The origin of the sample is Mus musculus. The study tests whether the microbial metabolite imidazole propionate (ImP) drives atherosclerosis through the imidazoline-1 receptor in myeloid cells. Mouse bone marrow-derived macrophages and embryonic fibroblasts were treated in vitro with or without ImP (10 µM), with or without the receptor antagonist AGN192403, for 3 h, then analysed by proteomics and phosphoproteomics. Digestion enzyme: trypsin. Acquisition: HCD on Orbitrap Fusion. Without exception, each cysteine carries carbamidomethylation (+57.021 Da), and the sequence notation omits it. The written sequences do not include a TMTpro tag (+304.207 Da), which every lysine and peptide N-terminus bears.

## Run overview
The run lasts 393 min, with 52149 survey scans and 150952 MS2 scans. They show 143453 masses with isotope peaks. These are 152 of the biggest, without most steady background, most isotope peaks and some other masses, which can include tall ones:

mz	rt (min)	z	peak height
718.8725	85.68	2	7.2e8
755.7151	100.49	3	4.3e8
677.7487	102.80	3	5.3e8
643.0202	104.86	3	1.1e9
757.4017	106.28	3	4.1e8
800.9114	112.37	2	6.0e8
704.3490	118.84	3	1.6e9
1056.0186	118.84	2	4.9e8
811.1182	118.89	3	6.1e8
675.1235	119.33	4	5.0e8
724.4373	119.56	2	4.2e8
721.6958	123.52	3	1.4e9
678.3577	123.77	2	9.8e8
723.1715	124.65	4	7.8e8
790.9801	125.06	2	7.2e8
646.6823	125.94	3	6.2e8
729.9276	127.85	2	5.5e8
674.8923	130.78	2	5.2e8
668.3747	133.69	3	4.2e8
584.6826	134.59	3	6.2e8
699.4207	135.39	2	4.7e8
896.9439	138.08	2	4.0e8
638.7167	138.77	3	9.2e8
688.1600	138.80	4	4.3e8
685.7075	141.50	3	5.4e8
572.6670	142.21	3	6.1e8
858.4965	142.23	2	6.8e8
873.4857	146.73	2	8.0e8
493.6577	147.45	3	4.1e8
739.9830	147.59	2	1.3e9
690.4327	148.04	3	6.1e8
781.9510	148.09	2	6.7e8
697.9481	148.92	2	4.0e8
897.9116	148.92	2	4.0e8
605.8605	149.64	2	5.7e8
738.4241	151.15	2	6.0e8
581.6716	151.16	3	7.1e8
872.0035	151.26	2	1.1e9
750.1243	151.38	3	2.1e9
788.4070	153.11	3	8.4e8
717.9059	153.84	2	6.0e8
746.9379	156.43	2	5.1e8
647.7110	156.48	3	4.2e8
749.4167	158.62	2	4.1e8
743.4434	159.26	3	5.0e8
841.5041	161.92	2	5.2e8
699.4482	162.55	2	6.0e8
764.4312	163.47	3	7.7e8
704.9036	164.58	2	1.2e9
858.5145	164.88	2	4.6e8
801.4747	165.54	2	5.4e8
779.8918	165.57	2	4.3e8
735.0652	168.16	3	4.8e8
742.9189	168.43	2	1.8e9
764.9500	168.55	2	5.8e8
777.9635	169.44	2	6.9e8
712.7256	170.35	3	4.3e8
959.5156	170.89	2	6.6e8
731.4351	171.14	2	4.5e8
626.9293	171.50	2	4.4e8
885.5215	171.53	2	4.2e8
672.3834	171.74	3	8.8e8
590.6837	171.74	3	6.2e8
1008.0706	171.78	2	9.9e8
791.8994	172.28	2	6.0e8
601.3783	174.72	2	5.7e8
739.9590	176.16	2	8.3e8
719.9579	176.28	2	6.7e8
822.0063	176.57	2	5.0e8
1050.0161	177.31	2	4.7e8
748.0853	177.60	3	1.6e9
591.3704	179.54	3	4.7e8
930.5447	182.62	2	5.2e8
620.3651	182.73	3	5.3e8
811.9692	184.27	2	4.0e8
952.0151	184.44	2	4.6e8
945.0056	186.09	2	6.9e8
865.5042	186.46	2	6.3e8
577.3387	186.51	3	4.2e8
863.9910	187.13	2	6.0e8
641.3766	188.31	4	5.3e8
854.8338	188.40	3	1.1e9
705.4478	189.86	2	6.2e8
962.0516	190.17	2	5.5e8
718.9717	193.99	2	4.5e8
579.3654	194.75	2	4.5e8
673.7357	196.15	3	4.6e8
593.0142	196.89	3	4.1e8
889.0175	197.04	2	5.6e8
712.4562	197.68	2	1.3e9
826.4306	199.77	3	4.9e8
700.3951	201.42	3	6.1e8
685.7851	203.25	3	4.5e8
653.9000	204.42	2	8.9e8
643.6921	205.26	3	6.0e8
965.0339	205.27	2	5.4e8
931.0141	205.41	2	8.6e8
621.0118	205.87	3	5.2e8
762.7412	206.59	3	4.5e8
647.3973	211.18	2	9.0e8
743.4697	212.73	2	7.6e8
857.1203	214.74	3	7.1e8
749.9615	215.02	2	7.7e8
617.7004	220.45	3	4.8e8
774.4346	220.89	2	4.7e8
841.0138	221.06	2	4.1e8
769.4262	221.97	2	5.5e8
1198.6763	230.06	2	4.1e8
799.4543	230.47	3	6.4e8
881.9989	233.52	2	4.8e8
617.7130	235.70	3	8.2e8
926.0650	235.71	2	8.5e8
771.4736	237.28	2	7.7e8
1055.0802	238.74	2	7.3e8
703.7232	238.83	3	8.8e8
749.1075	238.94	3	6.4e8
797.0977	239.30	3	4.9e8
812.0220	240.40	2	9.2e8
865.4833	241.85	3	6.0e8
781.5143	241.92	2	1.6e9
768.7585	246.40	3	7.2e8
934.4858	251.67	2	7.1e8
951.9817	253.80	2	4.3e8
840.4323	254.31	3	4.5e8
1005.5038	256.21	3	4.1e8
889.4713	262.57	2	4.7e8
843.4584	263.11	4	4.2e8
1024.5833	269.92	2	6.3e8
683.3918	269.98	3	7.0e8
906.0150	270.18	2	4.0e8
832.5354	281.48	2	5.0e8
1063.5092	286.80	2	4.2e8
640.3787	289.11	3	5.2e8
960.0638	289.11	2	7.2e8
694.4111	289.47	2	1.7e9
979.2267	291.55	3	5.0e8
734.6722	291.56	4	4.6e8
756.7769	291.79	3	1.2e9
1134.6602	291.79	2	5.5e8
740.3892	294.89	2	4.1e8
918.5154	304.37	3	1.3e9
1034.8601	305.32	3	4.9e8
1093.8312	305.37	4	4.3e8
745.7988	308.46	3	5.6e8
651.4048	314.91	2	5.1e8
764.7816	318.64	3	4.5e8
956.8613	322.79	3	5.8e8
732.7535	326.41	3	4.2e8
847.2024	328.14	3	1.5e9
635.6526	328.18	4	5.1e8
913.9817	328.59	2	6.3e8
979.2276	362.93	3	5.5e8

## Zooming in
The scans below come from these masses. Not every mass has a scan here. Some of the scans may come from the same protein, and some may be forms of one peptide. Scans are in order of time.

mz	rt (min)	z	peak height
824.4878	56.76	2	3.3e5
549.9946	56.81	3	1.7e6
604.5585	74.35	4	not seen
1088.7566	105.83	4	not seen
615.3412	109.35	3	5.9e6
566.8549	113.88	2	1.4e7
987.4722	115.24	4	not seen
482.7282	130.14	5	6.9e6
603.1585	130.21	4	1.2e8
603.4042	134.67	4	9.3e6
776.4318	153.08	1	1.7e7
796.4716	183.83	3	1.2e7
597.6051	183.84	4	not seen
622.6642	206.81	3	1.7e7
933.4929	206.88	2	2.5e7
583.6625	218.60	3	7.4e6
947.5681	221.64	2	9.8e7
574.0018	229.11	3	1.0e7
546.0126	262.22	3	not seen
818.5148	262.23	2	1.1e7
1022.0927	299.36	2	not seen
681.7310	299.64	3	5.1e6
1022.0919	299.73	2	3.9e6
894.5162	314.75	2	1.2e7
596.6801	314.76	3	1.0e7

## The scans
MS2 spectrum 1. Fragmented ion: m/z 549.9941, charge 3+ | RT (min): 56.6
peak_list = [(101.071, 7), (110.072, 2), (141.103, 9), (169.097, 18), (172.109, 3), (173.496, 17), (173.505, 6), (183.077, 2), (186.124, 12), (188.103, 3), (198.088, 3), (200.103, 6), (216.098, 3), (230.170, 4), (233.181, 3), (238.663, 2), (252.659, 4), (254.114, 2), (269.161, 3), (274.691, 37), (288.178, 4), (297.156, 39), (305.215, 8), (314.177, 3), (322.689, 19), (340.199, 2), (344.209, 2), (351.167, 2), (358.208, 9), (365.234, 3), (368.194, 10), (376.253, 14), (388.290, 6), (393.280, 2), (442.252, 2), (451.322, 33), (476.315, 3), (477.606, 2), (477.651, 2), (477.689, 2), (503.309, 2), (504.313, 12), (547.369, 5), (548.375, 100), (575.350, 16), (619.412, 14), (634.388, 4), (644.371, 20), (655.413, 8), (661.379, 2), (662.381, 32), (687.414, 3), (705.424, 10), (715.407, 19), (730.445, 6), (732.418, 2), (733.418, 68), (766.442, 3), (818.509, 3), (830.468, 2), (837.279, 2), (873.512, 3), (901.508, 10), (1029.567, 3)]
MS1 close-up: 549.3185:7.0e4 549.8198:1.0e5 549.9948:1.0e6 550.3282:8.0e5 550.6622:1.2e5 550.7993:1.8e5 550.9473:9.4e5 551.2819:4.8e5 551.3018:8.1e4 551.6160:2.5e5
Candidate sequences: {"AQASAPAQAPK": 0.99}
Protein: Large ribosomal subunit protein eL29 (Rpl29, P47915)
Annotated peaks: {"101.071": "Q immonium", "141.103": "int AP-CO", "169.097": "int AP", "172.109": "int QA-CO", "200.103": "int QA", "274.691": "y2^2", "297.156": "int PAQ", "305.215": "whole tag", "368.194": "int APAQ", "376.253": "b1", "451.322": "y1", "476.315": "a2", "504.313": "b2", "548.375": "y2", "575.350": "b3", "619.412": "y3", "634.388": "a4", "644.371": "b4-H2O", "662.381": "b4", "705.424": "a5", "715.407": "b5-H2O", "730.445": "y4-NH3", "733.418": "b5", "818.509": "y5", "830.468": "b6", "873.512": "a7", "901.508": "b7", "1029.567": "b8"}

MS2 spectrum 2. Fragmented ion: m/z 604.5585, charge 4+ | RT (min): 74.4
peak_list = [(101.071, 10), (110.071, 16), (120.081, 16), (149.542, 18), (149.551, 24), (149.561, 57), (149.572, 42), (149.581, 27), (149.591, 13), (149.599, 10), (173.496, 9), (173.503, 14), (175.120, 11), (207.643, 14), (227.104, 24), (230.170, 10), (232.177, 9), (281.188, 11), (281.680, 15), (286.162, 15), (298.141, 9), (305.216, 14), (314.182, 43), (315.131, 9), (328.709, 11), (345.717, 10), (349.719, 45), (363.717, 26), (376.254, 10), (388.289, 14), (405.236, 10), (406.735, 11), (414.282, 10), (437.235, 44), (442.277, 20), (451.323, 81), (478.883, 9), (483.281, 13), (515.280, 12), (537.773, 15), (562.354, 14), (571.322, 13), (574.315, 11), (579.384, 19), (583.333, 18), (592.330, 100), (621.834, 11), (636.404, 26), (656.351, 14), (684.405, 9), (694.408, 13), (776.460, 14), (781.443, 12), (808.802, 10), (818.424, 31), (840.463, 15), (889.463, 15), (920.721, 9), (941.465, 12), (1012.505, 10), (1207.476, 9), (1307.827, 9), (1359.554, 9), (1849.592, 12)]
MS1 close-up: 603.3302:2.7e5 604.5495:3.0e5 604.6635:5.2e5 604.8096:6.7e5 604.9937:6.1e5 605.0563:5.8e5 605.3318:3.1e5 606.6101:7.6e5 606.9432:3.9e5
Candidate sequences: {"ASEPEAQGEVTACSDQK": 0.90}
Protein: ATP-dependent RNA helicase DDX24 (Ddx24, Q9ESV0)
Annotated peaks: {"101.071": "Q immonium", "281.680": "y2-NH3^2", "298.141": "int PEA", "305.216": "whole tag", "315.131": "int QGE", "376.254": "b1", "451.323": "y1", "562.354": "y2-NH3", "574.315": "b3-H2O", "579.384": "y2", "592.330": "b3", "694.408": "y3", "781.443": "y4", "818.424": "b5", "889.463": "b6", "941.465": "y5", "1012.505": "y6"}

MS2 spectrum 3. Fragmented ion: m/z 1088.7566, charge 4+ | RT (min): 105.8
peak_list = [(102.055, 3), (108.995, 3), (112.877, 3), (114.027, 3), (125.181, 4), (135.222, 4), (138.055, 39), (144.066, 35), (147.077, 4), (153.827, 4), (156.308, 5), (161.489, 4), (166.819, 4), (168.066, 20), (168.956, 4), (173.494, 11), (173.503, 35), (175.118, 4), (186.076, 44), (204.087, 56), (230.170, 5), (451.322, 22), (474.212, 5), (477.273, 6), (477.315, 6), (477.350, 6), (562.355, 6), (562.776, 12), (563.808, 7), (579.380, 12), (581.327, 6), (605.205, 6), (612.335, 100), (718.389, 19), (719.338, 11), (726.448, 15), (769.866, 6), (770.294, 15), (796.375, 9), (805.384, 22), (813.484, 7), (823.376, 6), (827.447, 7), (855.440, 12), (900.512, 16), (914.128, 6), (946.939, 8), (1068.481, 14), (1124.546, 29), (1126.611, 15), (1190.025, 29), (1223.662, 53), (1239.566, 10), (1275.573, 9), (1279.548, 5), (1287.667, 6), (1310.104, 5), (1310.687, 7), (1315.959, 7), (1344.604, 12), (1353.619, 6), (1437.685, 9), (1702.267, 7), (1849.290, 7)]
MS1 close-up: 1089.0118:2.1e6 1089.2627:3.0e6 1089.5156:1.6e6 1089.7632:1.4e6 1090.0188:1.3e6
Candidate sequences: {"EFHHGPDPTDTAPGEQDQDVASSPPESSFQK + O-linked sugar of composition HexNAc2 (+406.159 Da) (site open)": 0.90}
Protein: Endoplasmic reticulum resident protein 44 (Erp44, Q9D1Q6)
Annotated peaks: {"102.055": "E immonium", "138.055": "HexNAc fragment", "144.066": "HexNAc fragment", "168.066": "HexNAc-2H2O", "186.076": "HexNAc-H2O", "204.087": "HexNAc", "451.322": "y1", "562.355": "y2-NH3", "562.776": "b7^2", "563.808": "y7^2", "579.380": "y2", "581.327": "b2", "612.335": "y8^2", "718.389": "b3", "719.338": "b10^2", "726.448": "y3", "769.866": "b11^2", "796.375": "b12-H2O^2", "805.384": "b12^2", "813.484": "y4", "827.447": "a4", "855.440": "b4", "900.512": "y5", "946.939": "b15^2", "1068.481": "b17^2", "1124.546": "b7", "1126.611": "y7", "1190.025": "b19^2", "1223.662": "y8", "1239.566": "b20^2", "1310.687": "y9", "1315.959": "Y0^3", "1437.685": "b10"}

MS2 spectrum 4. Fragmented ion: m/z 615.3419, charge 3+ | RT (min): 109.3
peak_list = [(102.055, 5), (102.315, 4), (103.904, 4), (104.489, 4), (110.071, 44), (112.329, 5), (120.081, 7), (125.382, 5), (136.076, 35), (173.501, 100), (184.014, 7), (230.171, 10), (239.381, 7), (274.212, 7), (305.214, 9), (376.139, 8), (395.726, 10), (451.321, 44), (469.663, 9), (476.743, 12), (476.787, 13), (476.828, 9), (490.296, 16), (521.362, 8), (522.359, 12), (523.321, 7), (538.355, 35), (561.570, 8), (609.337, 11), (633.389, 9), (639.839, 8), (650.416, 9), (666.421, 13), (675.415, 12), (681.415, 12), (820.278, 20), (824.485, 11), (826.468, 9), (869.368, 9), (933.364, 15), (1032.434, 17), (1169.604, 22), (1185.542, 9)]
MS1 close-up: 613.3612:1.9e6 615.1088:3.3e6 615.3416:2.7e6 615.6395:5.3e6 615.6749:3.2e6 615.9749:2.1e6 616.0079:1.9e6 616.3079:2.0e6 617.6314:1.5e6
Candidate sequences: {"LTFSATEDHSK": 0.99}
Protein: Deoxyribonuclease-2-alpha (Dnase2, P56542)
Annotated peaks: {"102.055": "E immonium", "110.071": "H immonium", "120.081": "F immonium", "305.214": "whole tag", "395.726": "y4^2", "451.321": "y1", "538.355": "y2", "609.337": "prec-H2O^3", "666.421": "b3", "675.415": "y3", "824.485": "b5", "1169.604": "b8"}

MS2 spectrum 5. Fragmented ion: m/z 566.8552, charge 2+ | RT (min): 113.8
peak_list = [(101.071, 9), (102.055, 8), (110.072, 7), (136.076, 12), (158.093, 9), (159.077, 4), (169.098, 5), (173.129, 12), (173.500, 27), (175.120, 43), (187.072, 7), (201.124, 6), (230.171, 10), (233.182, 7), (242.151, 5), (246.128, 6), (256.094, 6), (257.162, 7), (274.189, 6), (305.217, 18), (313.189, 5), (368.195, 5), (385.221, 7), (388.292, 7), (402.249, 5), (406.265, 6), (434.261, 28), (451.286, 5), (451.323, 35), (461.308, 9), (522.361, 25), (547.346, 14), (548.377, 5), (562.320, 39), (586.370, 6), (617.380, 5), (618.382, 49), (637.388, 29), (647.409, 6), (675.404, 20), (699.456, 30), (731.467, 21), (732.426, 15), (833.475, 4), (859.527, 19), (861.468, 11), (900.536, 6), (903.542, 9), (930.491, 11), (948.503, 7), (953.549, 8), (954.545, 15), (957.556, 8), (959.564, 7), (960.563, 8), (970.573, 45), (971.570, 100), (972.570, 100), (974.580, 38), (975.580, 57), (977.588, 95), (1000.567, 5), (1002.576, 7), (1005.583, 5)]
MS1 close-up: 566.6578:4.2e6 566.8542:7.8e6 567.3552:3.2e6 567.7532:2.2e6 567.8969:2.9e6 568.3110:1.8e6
Candidate sequences: {"ELAIQVR": 0.99}
Protein: ATP-dependent RNA helicase DDX24 (Ddx24, Q9ESV0)
Annotated peaks: {"101.071": "Q immonium", "102.055": "E immonium", "158.093": "y1-NH3", "175.120": "y1", "257.162": "y2-NH3", "274.189": "y2", "305.217": "whole tag", "313.189": "int AIQ", "385.221": "y3-NH3", "402.249": "y3", "406.265": "a1", "434.261": "b1", "547.346": "b2", "586.370": "y5", "618.382": "b3", "699.456": "y6", "731.467": "b4", "859.527": "b5"}
Probably co-isolated: EQLGESIDAK/3 at m/z 566.66, with y1 451.323, y2 522.361, b2 562.320, y3 637.388, b3 675.404, b4 732.426, b5 861.468, b6 948.503

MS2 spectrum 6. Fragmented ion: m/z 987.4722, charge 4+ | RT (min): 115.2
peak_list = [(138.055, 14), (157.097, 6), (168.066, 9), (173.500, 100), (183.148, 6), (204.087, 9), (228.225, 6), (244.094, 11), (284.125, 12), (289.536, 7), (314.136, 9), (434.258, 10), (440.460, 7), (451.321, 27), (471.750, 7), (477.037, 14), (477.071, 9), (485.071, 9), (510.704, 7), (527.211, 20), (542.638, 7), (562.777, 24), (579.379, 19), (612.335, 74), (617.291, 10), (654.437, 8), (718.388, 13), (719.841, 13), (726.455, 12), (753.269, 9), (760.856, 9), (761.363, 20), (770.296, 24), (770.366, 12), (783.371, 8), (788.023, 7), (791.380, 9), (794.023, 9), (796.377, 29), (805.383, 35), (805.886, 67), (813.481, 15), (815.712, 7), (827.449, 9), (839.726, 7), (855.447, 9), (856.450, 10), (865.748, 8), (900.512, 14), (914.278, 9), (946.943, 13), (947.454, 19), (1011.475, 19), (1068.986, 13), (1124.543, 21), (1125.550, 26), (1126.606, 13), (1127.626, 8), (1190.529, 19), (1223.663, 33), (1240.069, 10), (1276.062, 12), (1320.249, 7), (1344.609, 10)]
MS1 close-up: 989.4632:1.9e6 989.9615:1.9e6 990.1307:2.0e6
Candidate sequences: {"EFHHGPDPTDTAPGEQ[Deamidated]DQDVASSPPESSFQK": 0.75, "EFHHGPDPTDTAPGEQDQDVASSPPESSFQK isolated at M+1": 0.15, "EFHHGPDPTDTAPGEQDQ[Deamidated]DVASSPPESSFQK": 0.05}
Protein: Endoplasmic reticulum resident protein 44 (Erp44, Q9D1Q6)
Annotated peaks (top candidate): {"244.094": "int DQ", "284.125": "int PGE", "314.136": "int DPT", "434.258": "b1", "451.321": "y1", "562.777": "b7^2", "579.379": "y2", "612.335": "y8^2", "718.388": "b3", "726.455": "y3", "760.856": "b11-H2O^2", "794.023": "b19^3", "796.377": "b12-H2O^2", "805.383": "b12^2", "805.886": "b12^2 M+1", "813.481": "y4", "827.449": "a4", "855.447": "b4", "900.512": "y5", "946.943": "b15^2", "1011.475": "b16^2", "1068.986": "b17^2", "1124.543": "b7", "1125.550": "b7 M+1", "1126.606": "y7", "1190.529": "b19^2", "1223.663": "y8"}

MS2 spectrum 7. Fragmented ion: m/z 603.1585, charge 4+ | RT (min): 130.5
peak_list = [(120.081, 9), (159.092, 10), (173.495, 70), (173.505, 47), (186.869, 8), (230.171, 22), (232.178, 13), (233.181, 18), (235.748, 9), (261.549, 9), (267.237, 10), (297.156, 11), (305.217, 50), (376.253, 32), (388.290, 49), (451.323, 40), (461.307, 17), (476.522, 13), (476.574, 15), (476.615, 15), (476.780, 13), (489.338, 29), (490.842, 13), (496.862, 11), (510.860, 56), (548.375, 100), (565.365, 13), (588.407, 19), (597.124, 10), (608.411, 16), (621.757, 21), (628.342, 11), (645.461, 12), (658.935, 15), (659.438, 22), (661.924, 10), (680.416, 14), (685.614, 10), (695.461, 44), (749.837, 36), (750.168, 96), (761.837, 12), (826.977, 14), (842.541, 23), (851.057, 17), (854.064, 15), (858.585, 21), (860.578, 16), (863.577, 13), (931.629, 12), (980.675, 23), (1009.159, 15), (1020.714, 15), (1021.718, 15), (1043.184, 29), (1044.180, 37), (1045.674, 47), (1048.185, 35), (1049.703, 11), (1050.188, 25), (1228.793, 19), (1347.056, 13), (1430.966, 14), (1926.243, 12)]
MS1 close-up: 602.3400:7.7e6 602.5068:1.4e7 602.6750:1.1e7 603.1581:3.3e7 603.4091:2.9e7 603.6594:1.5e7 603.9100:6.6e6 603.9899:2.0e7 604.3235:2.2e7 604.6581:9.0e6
Candidate sequences: {"ALVKPQAIKPK": 0.99}
Protein: Large ribosomal subunit protein eL29 (Rpl29, P47915)
Annotated peaks: {"297.156": "int PQA", "305.217": "whole tag", "376.253": "b1", "451.323": "y1", "489.338": "b2", "490.842": "y3^2", "510.860": "b4^2", "548.375": "y2", "588.407": "b3", "645.461": "int LVK", "658.935": "b7^2", "659.438": "b7^2 M+1", "695.461": "y7^2", "842.541": "int PQAIK", "931.629": "b9^2", "980.675": "y3", "1020.714": "b4", "1021.718": "b4 M+1", "1228.793": "b6-NH3"}

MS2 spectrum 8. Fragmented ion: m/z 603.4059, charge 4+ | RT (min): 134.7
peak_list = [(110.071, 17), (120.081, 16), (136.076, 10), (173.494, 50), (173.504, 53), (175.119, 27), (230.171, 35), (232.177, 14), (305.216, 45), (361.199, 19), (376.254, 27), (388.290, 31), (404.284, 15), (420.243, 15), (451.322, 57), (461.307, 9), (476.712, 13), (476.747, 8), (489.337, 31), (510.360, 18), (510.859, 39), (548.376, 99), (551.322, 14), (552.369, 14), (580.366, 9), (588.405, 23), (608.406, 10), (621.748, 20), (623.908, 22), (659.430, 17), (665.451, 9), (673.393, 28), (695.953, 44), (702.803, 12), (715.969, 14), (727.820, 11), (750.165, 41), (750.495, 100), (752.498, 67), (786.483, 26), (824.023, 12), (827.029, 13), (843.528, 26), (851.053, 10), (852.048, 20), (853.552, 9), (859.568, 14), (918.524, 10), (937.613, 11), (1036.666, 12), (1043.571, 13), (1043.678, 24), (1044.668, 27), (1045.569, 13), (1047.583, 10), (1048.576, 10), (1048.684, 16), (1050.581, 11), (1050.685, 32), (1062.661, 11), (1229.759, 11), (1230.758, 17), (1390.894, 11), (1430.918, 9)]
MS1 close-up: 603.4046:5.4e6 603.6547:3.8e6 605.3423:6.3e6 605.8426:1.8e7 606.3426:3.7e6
Compared with scan 7, this peptide measures about 0.99 Da heavier. Recurring here: that scan's b1, b2, b3, b4^2, y1 and y2. Shifted by that mass, divided by the ion's charge: scan 7's b7^2 to 659.430, y7^2 to 695.953.
Candidate sequences: {"ALVKPQ[Deamidated]AIKPK": 0.98}
Protein: Large ribosomal subunit protein eL29 (Rpl29, P47915)
Annotated peaks: {"305.216": "whole tag", "376.254": "b1", "451.322": "y1", "489.337": "b2", "510.859": "b4^2", "548.376": "y2", "588.405": "b3", "608.406": "y8^3", "621.748": "b9^3", "623.908": "b6^2", "659.430": "b7^2", "695.953": "y7^2", "715.969": "b8^2", "843.528": "int PQ[Deamidated]AIK", "1390.894": "y7", "1430.918": "b8"}

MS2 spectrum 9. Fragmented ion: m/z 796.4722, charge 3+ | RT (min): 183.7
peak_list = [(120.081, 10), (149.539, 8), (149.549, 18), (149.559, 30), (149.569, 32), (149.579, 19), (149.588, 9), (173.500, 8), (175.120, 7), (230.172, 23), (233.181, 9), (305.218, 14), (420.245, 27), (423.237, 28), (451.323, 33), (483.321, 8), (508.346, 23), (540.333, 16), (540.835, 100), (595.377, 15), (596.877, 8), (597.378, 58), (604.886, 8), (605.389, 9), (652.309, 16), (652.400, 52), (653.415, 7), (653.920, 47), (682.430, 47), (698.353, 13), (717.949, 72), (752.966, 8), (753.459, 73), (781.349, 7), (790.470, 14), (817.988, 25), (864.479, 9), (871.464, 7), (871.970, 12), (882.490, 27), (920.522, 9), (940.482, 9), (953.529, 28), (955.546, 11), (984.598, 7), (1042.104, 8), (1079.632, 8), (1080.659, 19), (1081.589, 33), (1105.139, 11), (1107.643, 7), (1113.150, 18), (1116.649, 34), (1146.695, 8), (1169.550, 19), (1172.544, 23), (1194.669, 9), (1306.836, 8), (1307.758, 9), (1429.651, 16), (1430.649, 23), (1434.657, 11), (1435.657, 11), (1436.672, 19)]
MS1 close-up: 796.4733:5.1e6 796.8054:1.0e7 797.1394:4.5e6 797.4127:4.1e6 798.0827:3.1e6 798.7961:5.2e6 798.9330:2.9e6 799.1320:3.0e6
Candidate sequences: {"DKLDILGAAETGSGK": 0.99}
Protein: ATP-dependent RNA helicase DDX24 (Ddx24, Q9ESV0)
Annotated peaks: {"305.218": "whole tag", "420.245": "b1", "451.323": "y1", "483.321": "b3^2", "508.346": "y2", "540.835": "b4^2", "595.377": "y3", "597.378": "b5^2", "652.400": "y4", "653.920": "b6^2", "682.430": "b7^2", "717.949": "b8^2", "790.470": "prec-H2O^3", "817.988": "b10^2", "864.479": "y6-H2O", "882.490": "y6", "953.529": "y7", "984.598": "y14^2", "1080.659": "b4", "1081.589": "y9", "1194.669": "y10", "1306.836": "b6", "1307.758": "y11"}

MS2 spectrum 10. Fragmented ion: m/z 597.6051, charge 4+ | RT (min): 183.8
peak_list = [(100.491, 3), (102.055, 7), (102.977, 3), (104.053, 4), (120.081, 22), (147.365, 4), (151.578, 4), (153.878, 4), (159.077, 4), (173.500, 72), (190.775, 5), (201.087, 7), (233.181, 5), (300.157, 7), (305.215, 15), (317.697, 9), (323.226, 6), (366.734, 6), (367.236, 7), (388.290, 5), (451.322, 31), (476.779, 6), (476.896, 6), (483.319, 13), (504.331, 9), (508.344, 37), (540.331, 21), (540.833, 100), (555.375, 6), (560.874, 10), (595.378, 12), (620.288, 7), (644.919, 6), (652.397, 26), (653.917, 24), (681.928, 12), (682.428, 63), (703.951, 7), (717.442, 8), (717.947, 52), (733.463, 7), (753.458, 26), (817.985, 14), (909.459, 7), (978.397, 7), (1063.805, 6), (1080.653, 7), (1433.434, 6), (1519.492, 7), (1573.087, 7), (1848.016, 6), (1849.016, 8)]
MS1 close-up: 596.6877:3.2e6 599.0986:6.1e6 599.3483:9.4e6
The same neutral mass as scan 9, in a different charge state and at about the same time. Shared peaks include that scan's b6^2, b7^2, b8^2, b10^2, y1, y2, y3 and y4.
Candidate sequences: {"DKLDILGAAETGSGK": 0.99}
Protein: ATP-dependent RNA helicase DDX24 (Ddx24, Q9ESV0)
Annotated peaks: {"102.055": "E immonium", "159.077": "int TG", "201.087": "int AE", "305.215": "whole tag", "317.697": "y4-H2O^2", "451.322": "y1", "483.319": "b3^2", "508.344": "y2", "540.833": "b4^2", "595.378": "y3", "652.397": "y4", "653.917": "b6^2", "682.428": "b7^2", "717.947": "b8^2", "817.985": "b10^2", "1080.653": "b4"}

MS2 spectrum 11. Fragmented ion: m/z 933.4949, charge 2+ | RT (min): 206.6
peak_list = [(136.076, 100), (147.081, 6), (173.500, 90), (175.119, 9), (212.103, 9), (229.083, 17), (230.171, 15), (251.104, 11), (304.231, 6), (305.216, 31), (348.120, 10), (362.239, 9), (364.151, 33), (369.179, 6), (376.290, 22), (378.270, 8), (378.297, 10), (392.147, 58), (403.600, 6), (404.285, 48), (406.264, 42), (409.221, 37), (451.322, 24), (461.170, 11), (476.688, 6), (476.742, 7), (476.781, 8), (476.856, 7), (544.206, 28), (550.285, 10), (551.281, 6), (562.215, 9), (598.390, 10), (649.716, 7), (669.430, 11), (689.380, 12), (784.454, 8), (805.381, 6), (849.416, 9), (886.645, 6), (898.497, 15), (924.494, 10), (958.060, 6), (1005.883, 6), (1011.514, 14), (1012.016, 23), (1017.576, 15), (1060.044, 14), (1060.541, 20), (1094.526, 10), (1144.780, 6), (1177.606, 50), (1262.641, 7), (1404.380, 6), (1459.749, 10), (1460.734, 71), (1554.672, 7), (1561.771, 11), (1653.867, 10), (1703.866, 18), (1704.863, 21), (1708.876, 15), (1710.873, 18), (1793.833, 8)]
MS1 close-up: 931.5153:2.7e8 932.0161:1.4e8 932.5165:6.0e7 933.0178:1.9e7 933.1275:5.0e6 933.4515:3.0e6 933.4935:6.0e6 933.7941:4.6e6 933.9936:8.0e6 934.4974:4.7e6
Candidate sequences: {"TPADCPVIAIDSFR": 0.90}
Protein: Endoplasmic reticulum resident protein 44 (Erp44, Q9D1Q6)
Annotated peaks: {"175.119": "y1", "305.216": "whole tag", "378.270": "a1", "406.264": "b1", "409.221": "y3", "689.380": "b4", "849.416": "b5", "924.494": "prec-H2O^2", "1017.576": "y9", "1177.606": "y10", "1460.734": "y13"}

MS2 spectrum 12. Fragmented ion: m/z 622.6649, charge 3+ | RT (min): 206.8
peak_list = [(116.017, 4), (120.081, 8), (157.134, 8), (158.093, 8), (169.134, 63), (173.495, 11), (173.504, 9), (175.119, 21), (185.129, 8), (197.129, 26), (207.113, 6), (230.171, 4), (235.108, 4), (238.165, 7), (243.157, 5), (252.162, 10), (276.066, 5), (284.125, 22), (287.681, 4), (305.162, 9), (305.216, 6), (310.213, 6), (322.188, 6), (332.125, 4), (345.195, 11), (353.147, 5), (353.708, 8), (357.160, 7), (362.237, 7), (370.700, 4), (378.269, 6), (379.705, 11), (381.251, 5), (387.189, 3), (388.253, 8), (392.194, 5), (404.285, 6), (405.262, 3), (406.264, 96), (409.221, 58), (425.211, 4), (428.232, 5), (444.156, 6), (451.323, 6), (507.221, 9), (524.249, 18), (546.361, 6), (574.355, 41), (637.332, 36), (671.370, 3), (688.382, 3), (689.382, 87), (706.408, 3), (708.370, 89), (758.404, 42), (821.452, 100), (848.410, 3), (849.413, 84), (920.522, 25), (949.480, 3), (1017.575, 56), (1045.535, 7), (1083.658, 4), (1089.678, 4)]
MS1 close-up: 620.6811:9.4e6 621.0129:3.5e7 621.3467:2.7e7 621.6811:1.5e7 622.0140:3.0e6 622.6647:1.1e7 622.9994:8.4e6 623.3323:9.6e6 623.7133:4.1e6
The same neutral mass as scan 11, in a different charge state and at about the same time. The peaks in common include scan 11's b1, b4, b5, y1, y3 and y9.
Candidate sequences: {"TPADCPVIAIDSFR": 0.99}
Protein: Endoplasmic reticulum resident protein 44 (Erp44, Q9D1Q6)
Annotated peaks: {"120.081": "F immonium", "157.134": "int IA-CO", "158.093": "y1-NH3", "169.134": "int PV-CO", "175.119": "y1", "185.129": "int IA", "197.129": "int PV", "207.113": "int SF-CO", "235.108": "int SF", "276.066": "int DC", "284.125": "int PAD", "305.162": "y2-NH3", "305.216": "whole tag", "310.213": "int PVI", "322.188": "y2", "357.160": "int CPV", "378.269": "a1", "381.251": "int PVIA", "387.189": "int AIDS", "392.194": "y3-NH3", "406.264": "b1", "409.221": "y3", "444.156": "int PADC", "507.221": "y4-NH3", "524.249": "y4", "546.361": "a3", "574.355": "b3", "637.332": "y5", "671.370": "b4-H2O", "689.382": "b4", "708.370": "y6", "821.452": "y7", "849.413": "b5", "920.522": "y8", "1017.575": "y9", "1045.535": "b7"}

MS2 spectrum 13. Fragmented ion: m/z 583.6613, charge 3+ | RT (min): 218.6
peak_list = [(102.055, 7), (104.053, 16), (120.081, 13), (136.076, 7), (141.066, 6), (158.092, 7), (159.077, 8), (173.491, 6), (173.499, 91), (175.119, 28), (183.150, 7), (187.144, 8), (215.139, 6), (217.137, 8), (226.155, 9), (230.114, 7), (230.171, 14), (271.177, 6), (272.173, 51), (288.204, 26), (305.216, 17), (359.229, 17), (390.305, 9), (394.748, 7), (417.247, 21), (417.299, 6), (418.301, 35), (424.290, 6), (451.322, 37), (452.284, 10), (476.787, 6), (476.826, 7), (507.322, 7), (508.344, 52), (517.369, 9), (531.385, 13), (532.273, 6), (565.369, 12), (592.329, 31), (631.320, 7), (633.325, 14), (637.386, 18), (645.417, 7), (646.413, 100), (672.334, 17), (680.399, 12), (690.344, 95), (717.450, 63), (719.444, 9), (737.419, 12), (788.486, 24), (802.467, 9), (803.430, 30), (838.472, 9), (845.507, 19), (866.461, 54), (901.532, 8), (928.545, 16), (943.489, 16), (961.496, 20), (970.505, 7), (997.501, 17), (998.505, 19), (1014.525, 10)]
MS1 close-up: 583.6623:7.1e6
Candidate sequences: {"LIDAAGTLGTDELR": 0.99}
Protein: Ribosomal biogenesis protein LAS1L (Las1l, A2BE28)
Annotated peaks: {"102.055": "E immonium", "141.066": "int GT-H2O", "158.092": "y1-NH3", "159.077": "int GT", "175.119": "y1", "187.144": "int TL-CO", "215.139": "int TL", "230.114": "int AGT", "271.177": "y2-NH3", "288.204": "y2", "305.216": "whole tag", "390.305": "a1", "417.247": "y3", "418.301": "b1", "531.385": "b2", "532.273": "y4", "633.325": "y5", "646.413": "b3", "672.334": "y6-H2O", "690.344": "y6", "717.450": "b4", "788.486": "b5", "803.430": "y7", "845.507": "b6", "928.545": "b7-H2O", "943.489": "y9-H2O", "961.496": "y9", "1014.525": "y10-H2O"}
Probably co-isolated: FIDGEMLEGK/3 at m/z 582.99, with y1 451.322, y2 508.344, b2 565.369, y3 637.386, b3 680.399, b4 737.419, b5 866.461, b6 997.501

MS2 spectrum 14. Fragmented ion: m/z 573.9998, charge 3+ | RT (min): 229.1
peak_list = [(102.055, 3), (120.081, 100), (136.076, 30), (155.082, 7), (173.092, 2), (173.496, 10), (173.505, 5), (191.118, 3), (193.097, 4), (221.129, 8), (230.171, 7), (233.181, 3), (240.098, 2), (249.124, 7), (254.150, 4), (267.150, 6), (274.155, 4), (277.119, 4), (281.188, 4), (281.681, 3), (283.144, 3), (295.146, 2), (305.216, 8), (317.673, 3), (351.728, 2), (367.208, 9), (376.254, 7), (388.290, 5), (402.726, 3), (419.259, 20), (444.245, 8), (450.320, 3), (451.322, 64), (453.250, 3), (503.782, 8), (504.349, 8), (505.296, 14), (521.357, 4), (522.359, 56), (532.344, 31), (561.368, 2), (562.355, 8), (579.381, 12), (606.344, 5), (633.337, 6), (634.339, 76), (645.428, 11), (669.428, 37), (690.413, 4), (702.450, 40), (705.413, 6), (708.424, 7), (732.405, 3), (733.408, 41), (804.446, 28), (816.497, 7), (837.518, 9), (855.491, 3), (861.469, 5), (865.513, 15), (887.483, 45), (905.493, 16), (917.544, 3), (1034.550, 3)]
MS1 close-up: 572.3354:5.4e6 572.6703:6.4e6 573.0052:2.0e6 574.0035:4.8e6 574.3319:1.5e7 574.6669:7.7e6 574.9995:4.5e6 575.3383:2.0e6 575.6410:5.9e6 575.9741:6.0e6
Candidate sequences: {"NIIGYFEQK": 0.90}
Protein: Endoplasmic reticulum resident protein 44 (Erp44, Q9D1Q6)
Annotated peaks: {"102.055": "E immonium", "120.081": "F immonium", "136.076": "Y immonium", "249.124": "int FE-CO", "277.119": "int FE", "281.681": "y2-NH3^2", "305.216": "whole tag", "419.259": "b1", "451.322": "y1", "504.349": "a2", "532.344": "b2", "561.368": "y2-H2O", "562.355": "y2-NH3", "579.381": "y2", "645.428": "b3", "690.413": "y3-H2O", "702.450": "b4", "708.424": "y3", "837.518": "a5", "855.491": "y4", "865.513": "b5"}
Probably co-isolated: AEEVATFFAK/3 at m/z 574.33, with b2 505.296, y2 522.359, b3 634.339, y3 669.428, b4 733.408, b5 804.446, y4 816.497, b6 905.493, y5 917.544

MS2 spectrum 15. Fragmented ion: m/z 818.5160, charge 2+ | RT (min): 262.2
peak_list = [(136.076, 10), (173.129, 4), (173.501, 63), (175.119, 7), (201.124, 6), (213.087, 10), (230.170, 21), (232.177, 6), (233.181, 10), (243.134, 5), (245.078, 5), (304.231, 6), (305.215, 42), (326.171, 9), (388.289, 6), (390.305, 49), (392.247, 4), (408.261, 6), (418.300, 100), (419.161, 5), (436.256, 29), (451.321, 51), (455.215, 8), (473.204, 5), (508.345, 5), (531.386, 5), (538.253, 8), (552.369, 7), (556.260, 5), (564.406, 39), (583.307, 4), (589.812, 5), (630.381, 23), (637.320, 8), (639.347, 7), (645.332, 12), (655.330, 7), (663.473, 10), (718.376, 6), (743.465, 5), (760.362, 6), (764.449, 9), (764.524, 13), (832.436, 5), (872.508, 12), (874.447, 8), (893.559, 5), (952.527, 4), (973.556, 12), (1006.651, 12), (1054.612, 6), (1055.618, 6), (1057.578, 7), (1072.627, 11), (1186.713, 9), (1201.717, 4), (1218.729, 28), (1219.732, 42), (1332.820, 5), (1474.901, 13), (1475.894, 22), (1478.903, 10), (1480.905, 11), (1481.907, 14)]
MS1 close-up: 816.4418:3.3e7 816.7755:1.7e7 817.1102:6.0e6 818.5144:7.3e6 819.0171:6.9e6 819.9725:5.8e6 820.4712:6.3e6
Candidate sequences: {"LPDLETVIK": 0.99}
Protein: Deoxyribonuclease-2-alpha (Dnase2, P56542)
Annotated peaks: {"173.129": "int TV-CO", "201.124": "int TV", "213.087": "int PD", "243.134": "int LE", "305.215": "whole tag", "326.171": "int PDL", "390.305": "a1", "418.300": "b1", "451.321": "y1", "455.215": "int PDLE", "556.260": "int PDLET", "564.406": "y2", "630.381": "b3", "655.330": "int PDLETV", "663.473": "y3", "743.465": "b4", "764.524": "y4", "872.508": "b5", "893.559": "y5", "973.556": "b6", "1006.651": "y6", "1054.612": "b7-H2O", "1055.618": "b7-H2O M+1", "1072.627": "b7", "1218.729": "y8"}

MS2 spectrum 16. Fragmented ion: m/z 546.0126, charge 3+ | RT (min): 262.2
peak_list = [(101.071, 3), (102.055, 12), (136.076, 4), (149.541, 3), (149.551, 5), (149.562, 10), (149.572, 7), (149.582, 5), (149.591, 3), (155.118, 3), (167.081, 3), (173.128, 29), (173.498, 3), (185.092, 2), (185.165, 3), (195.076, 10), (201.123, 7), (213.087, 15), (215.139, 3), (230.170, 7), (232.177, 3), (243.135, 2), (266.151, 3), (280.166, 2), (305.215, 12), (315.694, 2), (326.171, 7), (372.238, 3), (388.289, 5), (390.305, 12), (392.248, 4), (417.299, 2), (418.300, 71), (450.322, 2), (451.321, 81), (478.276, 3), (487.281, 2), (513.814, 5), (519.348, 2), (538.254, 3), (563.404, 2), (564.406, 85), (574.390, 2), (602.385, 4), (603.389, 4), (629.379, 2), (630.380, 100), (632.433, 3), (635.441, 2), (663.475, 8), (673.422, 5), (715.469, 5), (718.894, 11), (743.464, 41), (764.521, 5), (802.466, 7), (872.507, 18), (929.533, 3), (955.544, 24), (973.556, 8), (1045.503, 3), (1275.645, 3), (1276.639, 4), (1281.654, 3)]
Same neutral mass as scan 15, in a different charge state and at about the same time. Recurring here: that scan's b3, b4, b5, b6, y1, y2, y3 and y4.
Candidate sequences: {"LPDLETVIK": 0.99}
Protein: Deoxyribonuclease-2-alpha (Dnase2, P56542)
Annotated peaks: {"102.055": "E immonium", "173.128": "int TV-CO", "185.092": "int PD-CO", "201.123": "int TV", "213.087": "int PD", "215.139": "int LE-CO", "243.135": "int LE", "305.215": "whole tag", "326.171": "int PDL", "390.305": "a1", "418.300": "b1", "451.321": "y1", "564.406": "y2", "602.385": "a3", "630.380": "b3", "663.475": "y3", "715.469": "a4", "743.464": "b4", "764.521": "y4", "872.507": "b5", "955.544": "b6-H2O", "973.556": "b6"}

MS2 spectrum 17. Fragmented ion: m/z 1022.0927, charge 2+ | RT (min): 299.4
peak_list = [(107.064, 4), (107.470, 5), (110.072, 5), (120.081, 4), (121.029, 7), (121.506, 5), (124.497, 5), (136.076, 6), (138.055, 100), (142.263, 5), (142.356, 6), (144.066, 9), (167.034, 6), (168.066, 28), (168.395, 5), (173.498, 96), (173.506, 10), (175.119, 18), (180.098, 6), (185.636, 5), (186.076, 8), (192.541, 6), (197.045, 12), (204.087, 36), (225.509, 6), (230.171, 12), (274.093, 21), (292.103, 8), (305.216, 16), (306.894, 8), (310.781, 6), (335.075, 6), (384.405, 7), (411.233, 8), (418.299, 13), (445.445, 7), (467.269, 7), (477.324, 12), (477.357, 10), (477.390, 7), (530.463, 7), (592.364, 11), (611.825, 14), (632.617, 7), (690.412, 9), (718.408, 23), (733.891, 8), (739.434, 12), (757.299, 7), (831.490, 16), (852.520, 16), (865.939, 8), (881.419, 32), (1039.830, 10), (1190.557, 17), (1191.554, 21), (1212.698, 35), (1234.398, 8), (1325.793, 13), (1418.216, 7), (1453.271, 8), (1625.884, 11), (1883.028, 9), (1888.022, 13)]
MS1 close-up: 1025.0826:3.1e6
Candidate sequences: {"LGNELPLAVASTADLVR": 0.90}
Protein: Ribosomal biogenesis protein LAS1L (Las1l, A2BE28)
Annotated peaks: {"175.119": "y1", "305.216": "whole tag", "418.299": "b1", "690.412": "a4", "718.408": "b4", "831.490": "b5", "1212.698": "y12", "1325.793": "y13", "1625.884": "y16"}

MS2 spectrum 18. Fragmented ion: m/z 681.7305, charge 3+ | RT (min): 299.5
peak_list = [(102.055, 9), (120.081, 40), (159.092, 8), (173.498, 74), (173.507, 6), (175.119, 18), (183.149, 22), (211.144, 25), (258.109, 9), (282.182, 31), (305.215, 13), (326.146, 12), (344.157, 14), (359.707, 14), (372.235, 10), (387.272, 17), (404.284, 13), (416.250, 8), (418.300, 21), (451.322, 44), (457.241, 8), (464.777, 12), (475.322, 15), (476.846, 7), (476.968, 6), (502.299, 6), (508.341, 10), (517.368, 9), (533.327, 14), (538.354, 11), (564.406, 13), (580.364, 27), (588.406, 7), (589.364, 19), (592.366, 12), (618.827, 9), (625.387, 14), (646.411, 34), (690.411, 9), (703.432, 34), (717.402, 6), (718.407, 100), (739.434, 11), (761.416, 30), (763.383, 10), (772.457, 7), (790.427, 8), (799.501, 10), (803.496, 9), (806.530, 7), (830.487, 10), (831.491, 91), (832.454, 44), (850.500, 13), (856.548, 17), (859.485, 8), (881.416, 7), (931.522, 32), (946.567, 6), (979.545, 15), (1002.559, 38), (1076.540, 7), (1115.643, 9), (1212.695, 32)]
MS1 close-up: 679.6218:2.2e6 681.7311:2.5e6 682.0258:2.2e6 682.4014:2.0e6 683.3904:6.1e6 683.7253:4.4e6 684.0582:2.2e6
The same neutral mass as scan 17, in a different charge state and at about the same time. Recurring here: that scan's b1, b4, b5, y1 and y12.
Candidate sequences: {"LGNELPLAVASTADLVR": 0.99}
Protein: Ribosomal biogenesis protein LAS1L (Las1l, A2BE28)
Annotated peaks: {"102.055": "E immonium", "175.119": "y1", "282.182": "int PLA", "305.215": "whole tag", "387.272": "y3", "418.300": "b1", "475.322": "b2", "502.299": "y4", "589.364": "b3", "690.411": "a4", "718.407": "b4", "761.416": "y7", "803.496": "a5", "831.491": "b5", "832.454": "y8", "931.522": "y9", "1002.559": "y10", "1115.643": "y11", "1212.695": "y12"}

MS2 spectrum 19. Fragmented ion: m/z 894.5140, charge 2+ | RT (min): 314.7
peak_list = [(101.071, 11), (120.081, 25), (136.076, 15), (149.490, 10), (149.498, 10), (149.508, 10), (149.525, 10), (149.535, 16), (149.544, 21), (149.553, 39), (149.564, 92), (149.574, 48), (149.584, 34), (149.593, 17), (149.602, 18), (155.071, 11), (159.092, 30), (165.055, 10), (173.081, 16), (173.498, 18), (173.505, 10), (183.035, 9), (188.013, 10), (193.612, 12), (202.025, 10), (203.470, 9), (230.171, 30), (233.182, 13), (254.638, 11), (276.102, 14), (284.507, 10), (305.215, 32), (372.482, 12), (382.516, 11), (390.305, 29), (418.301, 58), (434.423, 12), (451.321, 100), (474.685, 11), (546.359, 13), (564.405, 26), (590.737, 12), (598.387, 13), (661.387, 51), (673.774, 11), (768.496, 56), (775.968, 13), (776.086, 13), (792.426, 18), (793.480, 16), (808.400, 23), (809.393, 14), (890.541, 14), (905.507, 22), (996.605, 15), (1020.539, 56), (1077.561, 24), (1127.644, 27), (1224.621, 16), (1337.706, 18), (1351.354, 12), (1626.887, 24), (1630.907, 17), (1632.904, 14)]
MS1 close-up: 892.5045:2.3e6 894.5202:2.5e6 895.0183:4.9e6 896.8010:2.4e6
Candidate sequences: {"LQDMLDGFIK": 0.99}
Protein: Eukaryotic translation initiation factor 5 (Eif5, P59325)
Annotated peaks: {"101.071": "Q immonium", "120.081": "F immonium", "305.215": "whole tag", "390.305": "a1", "418.301": "b1", "451.321": "y1", "546.359": "b2", "564.405": "y2", "661.387": "b3", "768.496": "y4", "792.426": "b4", "905.507": "b5", "996.605": "y6", "1020.539": "b6", "1077.561": "b7", "1127.644": "y7", "1224.621": "b8", "1337.706": "b9"}

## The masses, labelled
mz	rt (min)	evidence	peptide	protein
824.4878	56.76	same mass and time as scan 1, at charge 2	AQASAPAQAPK	Rpl29
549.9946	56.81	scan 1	AQASAPAQAPK	Rpl29
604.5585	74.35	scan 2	ASEPEAQGEVTACSDQK	Ddx24
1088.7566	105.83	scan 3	EFHHGPDPTDTAPGEQDQDVASSPPESSFQK + O-linked sugar of composition HexNAc2 (+406.159 Da) (site open)	Erp44
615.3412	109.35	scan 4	LTFSATEDHSK	Dnase2
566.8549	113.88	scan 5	ELAIQVR	Ddx24
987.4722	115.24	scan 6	EFHHGPDPTDTAPGEQ[Deamidated]DQDVASSPPESSFQK (modification uncertain)	Erp44
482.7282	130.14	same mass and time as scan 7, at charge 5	ALVKPQAIKPK	Rpl29
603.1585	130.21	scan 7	ALVKPQAIKPK	Rpl29
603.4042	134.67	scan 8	ALVKPQ[Deamidated]AIKPK	Rpl29
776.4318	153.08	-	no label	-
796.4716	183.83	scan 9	DKLDILGAAETGSGK	Ddx24
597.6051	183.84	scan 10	DKLDILGAAETGSGK	Ddx24
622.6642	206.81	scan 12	TPADCPVIAIDSFR	Erp44
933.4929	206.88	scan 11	TPADCPVIAIDSFR	Erp44
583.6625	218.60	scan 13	LIDAAGTLGTDELR	Las1l
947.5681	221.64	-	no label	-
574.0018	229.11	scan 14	NIIGYFEQK	Erp44
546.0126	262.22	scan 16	LPDLETVIK	Dnase2
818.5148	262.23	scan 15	LPDLETVIK	Dnase2
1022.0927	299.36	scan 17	LGNELPLAVASTADLVR	Las1l
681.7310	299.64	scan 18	LGNELPLAVASTADLVR	Las1l
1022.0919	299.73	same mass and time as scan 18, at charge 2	LGNELPLAVASTADLVR	Las1l
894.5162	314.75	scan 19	LQDMLDGFIK	Eif5
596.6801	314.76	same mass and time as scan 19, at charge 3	LQDMLDGFIK	Eif5

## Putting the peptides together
- Scans 1, 7 and 8: 2 peptides of Large ribosomal subunit protein eL29 (Rpl29, P47915). These scans cover residues 74-84 and 135-145 of its 160 residues.
- Scans 2, 5, 9 and 10: 3 peptides of ATP-dependent RNA helicase DDX24 (Ddx24, Q9ESV0). These scans cover residues 122-138, 230-244 and 398-404 of its 857 residues.
- Scans 3, 6, 11, 12 and 14: 3 peptides of Endoplasmic reticulum resident protein 44 (Erp44, Q9D1Q6). These scans cover residues 162-170, 314-327 and 359-389 of its 406 residues.
- Scans 4, 15 and 16: 2 peptides of Deoxyribonuclease-2-alpha (Dnase2, P56542). These scans cover residues 196-204 and 289-299 of its 353 residues.
- Scans 13, 17 and 18: 2 peptides of Ribosomal biogenesis protein LAS1L (Las1l, A2BE28). These scans cover residues 65-81 and 84-97 of its 776 residues.